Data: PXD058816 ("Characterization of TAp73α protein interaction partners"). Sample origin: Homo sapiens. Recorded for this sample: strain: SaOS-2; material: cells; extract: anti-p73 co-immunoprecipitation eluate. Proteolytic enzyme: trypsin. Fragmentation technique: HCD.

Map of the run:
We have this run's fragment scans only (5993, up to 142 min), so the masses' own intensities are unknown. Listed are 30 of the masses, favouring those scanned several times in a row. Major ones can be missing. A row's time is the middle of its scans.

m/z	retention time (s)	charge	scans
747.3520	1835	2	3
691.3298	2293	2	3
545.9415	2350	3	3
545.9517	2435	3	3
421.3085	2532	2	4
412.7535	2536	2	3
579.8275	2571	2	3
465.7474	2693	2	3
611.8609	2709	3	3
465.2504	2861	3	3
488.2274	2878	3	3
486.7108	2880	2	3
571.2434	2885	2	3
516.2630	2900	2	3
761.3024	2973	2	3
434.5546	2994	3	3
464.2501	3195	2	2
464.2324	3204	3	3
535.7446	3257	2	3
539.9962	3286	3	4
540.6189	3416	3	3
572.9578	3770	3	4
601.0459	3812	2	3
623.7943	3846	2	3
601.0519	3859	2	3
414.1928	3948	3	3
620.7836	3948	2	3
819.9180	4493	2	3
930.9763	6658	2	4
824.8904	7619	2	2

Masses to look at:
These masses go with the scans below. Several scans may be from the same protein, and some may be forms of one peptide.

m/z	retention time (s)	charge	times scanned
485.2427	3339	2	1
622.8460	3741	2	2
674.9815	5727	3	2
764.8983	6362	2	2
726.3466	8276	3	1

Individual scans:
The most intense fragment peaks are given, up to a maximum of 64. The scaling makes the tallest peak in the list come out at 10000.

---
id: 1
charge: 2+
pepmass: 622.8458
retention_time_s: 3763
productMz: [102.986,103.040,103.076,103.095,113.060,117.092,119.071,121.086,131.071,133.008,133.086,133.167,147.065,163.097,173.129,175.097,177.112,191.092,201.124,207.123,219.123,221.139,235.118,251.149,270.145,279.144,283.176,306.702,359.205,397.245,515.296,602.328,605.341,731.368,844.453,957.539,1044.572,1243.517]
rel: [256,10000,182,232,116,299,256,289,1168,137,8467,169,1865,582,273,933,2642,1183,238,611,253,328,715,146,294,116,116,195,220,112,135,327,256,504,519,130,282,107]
Possible identities: {"SISSQQPEKIK": "weak"}
From: Protein piccolo (PCLO, Q9Y6V0), if the peptide is right
Ions assigned: 957.54: y8; 1044.57: y9; 201.12: b2; 270.15: b3-H2O; 173.13: a2

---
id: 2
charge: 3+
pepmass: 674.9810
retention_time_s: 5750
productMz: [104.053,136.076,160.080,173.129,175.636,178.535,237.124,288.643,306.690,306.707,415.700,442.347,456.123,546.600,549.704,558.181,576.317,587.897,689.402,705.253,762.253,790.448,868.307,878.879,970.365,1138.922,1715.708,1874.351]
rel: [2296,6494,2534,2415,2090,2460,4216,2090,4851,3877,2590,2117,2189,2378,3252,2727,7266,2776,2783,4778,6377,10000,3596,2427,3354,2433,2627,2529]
Possible identities: {"APC[Carbamidomethyl]C[Carbamidomethyl]GDTPSSTVTLGC[Carbamidomethyl]LVK": "weak"}
Ions assigned: 576.32: y5; 689.40: y6; 790.45: y7; 762.25: b7

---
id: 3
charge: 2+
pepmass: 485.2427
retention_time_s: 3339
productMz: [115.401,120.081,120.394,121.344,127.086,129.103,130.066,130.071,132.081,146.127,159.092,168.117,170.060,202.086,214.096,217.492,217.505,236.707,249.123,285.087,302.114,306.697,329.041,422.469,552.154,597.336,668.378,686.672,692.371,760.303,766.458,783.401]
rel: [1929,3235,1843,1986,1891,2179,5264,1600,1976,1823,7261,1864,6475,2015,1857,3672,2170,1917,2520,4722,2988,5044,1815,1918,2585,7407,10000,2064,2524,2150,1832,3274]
Possible identities: {"WDAPLRDP": "moderate"}
From: Progranulin (GRN, P28799), if the peptide is right
Ions assigned: 597.34: y5; 668.38: y6; 783.40: y7; 302.11: b2; 159.09: Imm-W

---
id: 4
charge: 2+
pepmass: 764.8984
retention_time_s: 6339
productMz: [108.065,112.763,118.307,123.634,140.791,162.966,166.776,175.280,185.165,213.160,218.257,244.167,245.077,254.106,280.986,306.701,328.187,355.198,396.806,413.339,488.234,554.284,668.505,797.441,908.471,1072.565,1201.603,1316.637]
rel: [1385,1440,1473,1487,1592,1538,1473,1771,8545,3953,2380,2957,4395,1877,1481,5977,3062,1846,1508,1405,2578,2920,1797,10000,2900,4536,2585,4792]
Possible identities: {"VLDANKMAAPSQQR": "weak"}
From: Cytosolic iron-sulfur assembly component 3 (CIAO3, Q9H6Q4), if the peptide is right
Ions assigned: 1201.60: y11; 1316.64: y12; 213.16: b2; 328.19: b3; 185.17: a2

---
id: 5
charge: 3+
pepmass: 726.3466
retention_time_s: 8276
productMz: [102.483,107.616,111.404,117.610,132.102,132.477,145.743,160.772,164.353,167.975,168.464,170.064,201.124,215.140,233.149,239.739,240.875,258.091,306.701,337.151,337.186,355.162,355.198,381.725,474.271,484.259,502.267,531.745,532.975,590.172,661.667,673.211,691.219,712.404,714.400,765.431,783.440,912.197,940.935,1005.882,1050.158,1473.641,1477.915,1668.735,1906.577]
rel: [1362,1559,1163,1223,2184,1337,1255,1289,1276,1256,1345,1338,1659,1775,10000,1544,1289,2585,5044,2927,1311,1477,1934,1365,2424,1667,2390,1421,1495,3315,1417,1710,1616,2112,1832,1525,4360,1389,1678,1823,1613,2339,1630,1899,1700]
Possible identities: {"APSVFPLAPC[Carbamidomethyl]C[Carbamidomethyl]GDTPSSTVTL": "strong"}
Ions assigned: 132.10: y1; 233.15: y2; 355.20: b4; 502.27: b5; 712.40: b7; 783.44: b8; 1473.64: b14; 215.14: y2-H2O; 337.19: b4-H2O; 484.26: b5-H2O; 765.43: b8-H2O; 474.27: a5; 590.17: int PC[Carbamidomethyl]C[Carbamidomethyl]GD; 691.22: int PC[Carbamidomethyl]C[Carbamidomethyl]GDT

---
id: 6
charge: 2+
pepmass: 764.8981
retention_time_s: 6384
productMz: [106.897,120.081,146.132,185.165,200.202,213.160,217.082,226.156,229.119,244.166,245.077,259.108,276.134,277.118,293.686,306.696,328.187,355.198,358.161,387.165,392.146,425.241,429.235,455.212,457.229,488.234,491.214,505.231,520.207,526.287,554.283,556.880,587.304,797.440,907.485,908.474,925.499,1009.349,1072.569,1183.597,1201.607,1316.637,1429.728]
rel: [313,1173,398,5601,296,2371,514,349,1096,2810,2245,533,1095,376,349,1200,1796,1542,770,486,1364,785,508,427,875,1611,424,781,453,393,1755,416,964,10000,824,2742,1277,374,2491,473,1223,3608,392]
Possible identities: {"VLDANKMAAPSQQR": "weak"}
From: Cytosolic iron-sulfur assembly component 3 (CIAO3, Q9H6Q4), if the peptide is right
Ions assigned: 1201.61: y11; 1316.64: y12; 1429.73: y13; 213.16: b2; 328.19: b3; 1183.60: y11-H2O; 185.17: a2

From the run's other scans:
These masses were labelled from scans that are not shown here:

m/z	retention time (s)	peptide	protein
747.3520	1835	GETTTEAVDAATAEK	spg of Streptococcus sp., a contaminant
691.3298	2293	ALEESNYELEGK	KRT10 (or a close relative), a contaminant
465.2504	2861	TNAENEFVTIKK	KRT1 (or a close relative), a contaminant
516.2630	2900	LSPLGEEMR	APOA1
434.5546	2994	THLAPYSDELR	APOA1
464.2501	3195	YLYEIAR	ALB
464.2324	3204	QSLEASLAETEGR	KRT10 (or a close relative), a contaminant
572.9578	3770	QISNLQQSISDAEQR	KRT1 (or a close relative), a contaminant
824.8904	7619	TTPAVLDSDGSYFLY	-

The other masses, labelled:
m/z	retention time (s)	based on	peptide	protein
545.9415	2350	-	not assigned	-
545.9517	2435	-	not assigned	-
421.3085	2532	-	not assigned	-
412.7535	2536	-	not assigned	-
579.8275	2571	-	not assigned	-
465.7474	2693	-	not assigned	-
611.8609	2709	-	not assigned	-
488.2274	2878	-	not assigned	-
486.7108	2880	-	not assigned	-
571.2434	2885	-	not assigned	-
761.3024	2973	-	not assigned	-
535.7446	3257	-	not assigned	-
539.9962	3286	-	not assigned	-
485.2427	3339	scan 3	WDAPLRDP (uncertain)	GRN, if the peptide is right
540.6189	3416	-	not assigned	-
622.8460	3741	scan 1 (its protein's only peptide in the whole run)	SISSQQPEKIK (uncertain)	PCLO, if the peptide is right (rests on one peptide)
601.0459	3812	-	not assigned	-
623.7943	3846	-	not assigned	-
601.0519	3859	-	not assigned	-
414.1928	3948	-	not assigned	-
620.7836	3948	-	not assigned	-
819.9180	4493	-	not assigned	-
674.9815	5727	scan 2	APC[Carbamidomethyl]C[Carbamidomethyl]GDTPSSTVTLGC[Carbamidomethyl]LVK (uncertain)	-
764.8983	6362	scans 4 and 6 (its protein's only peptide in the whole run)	VLDANKMAAPSQQR (uncertain)	CIAO3, if the peptide is right (rests on one peptide)
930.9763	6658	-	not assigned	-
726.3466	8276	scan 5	APSVFPLAPC[Carbamidomethyl]C[Carbamidomethyl]GDTPSSTVTL	-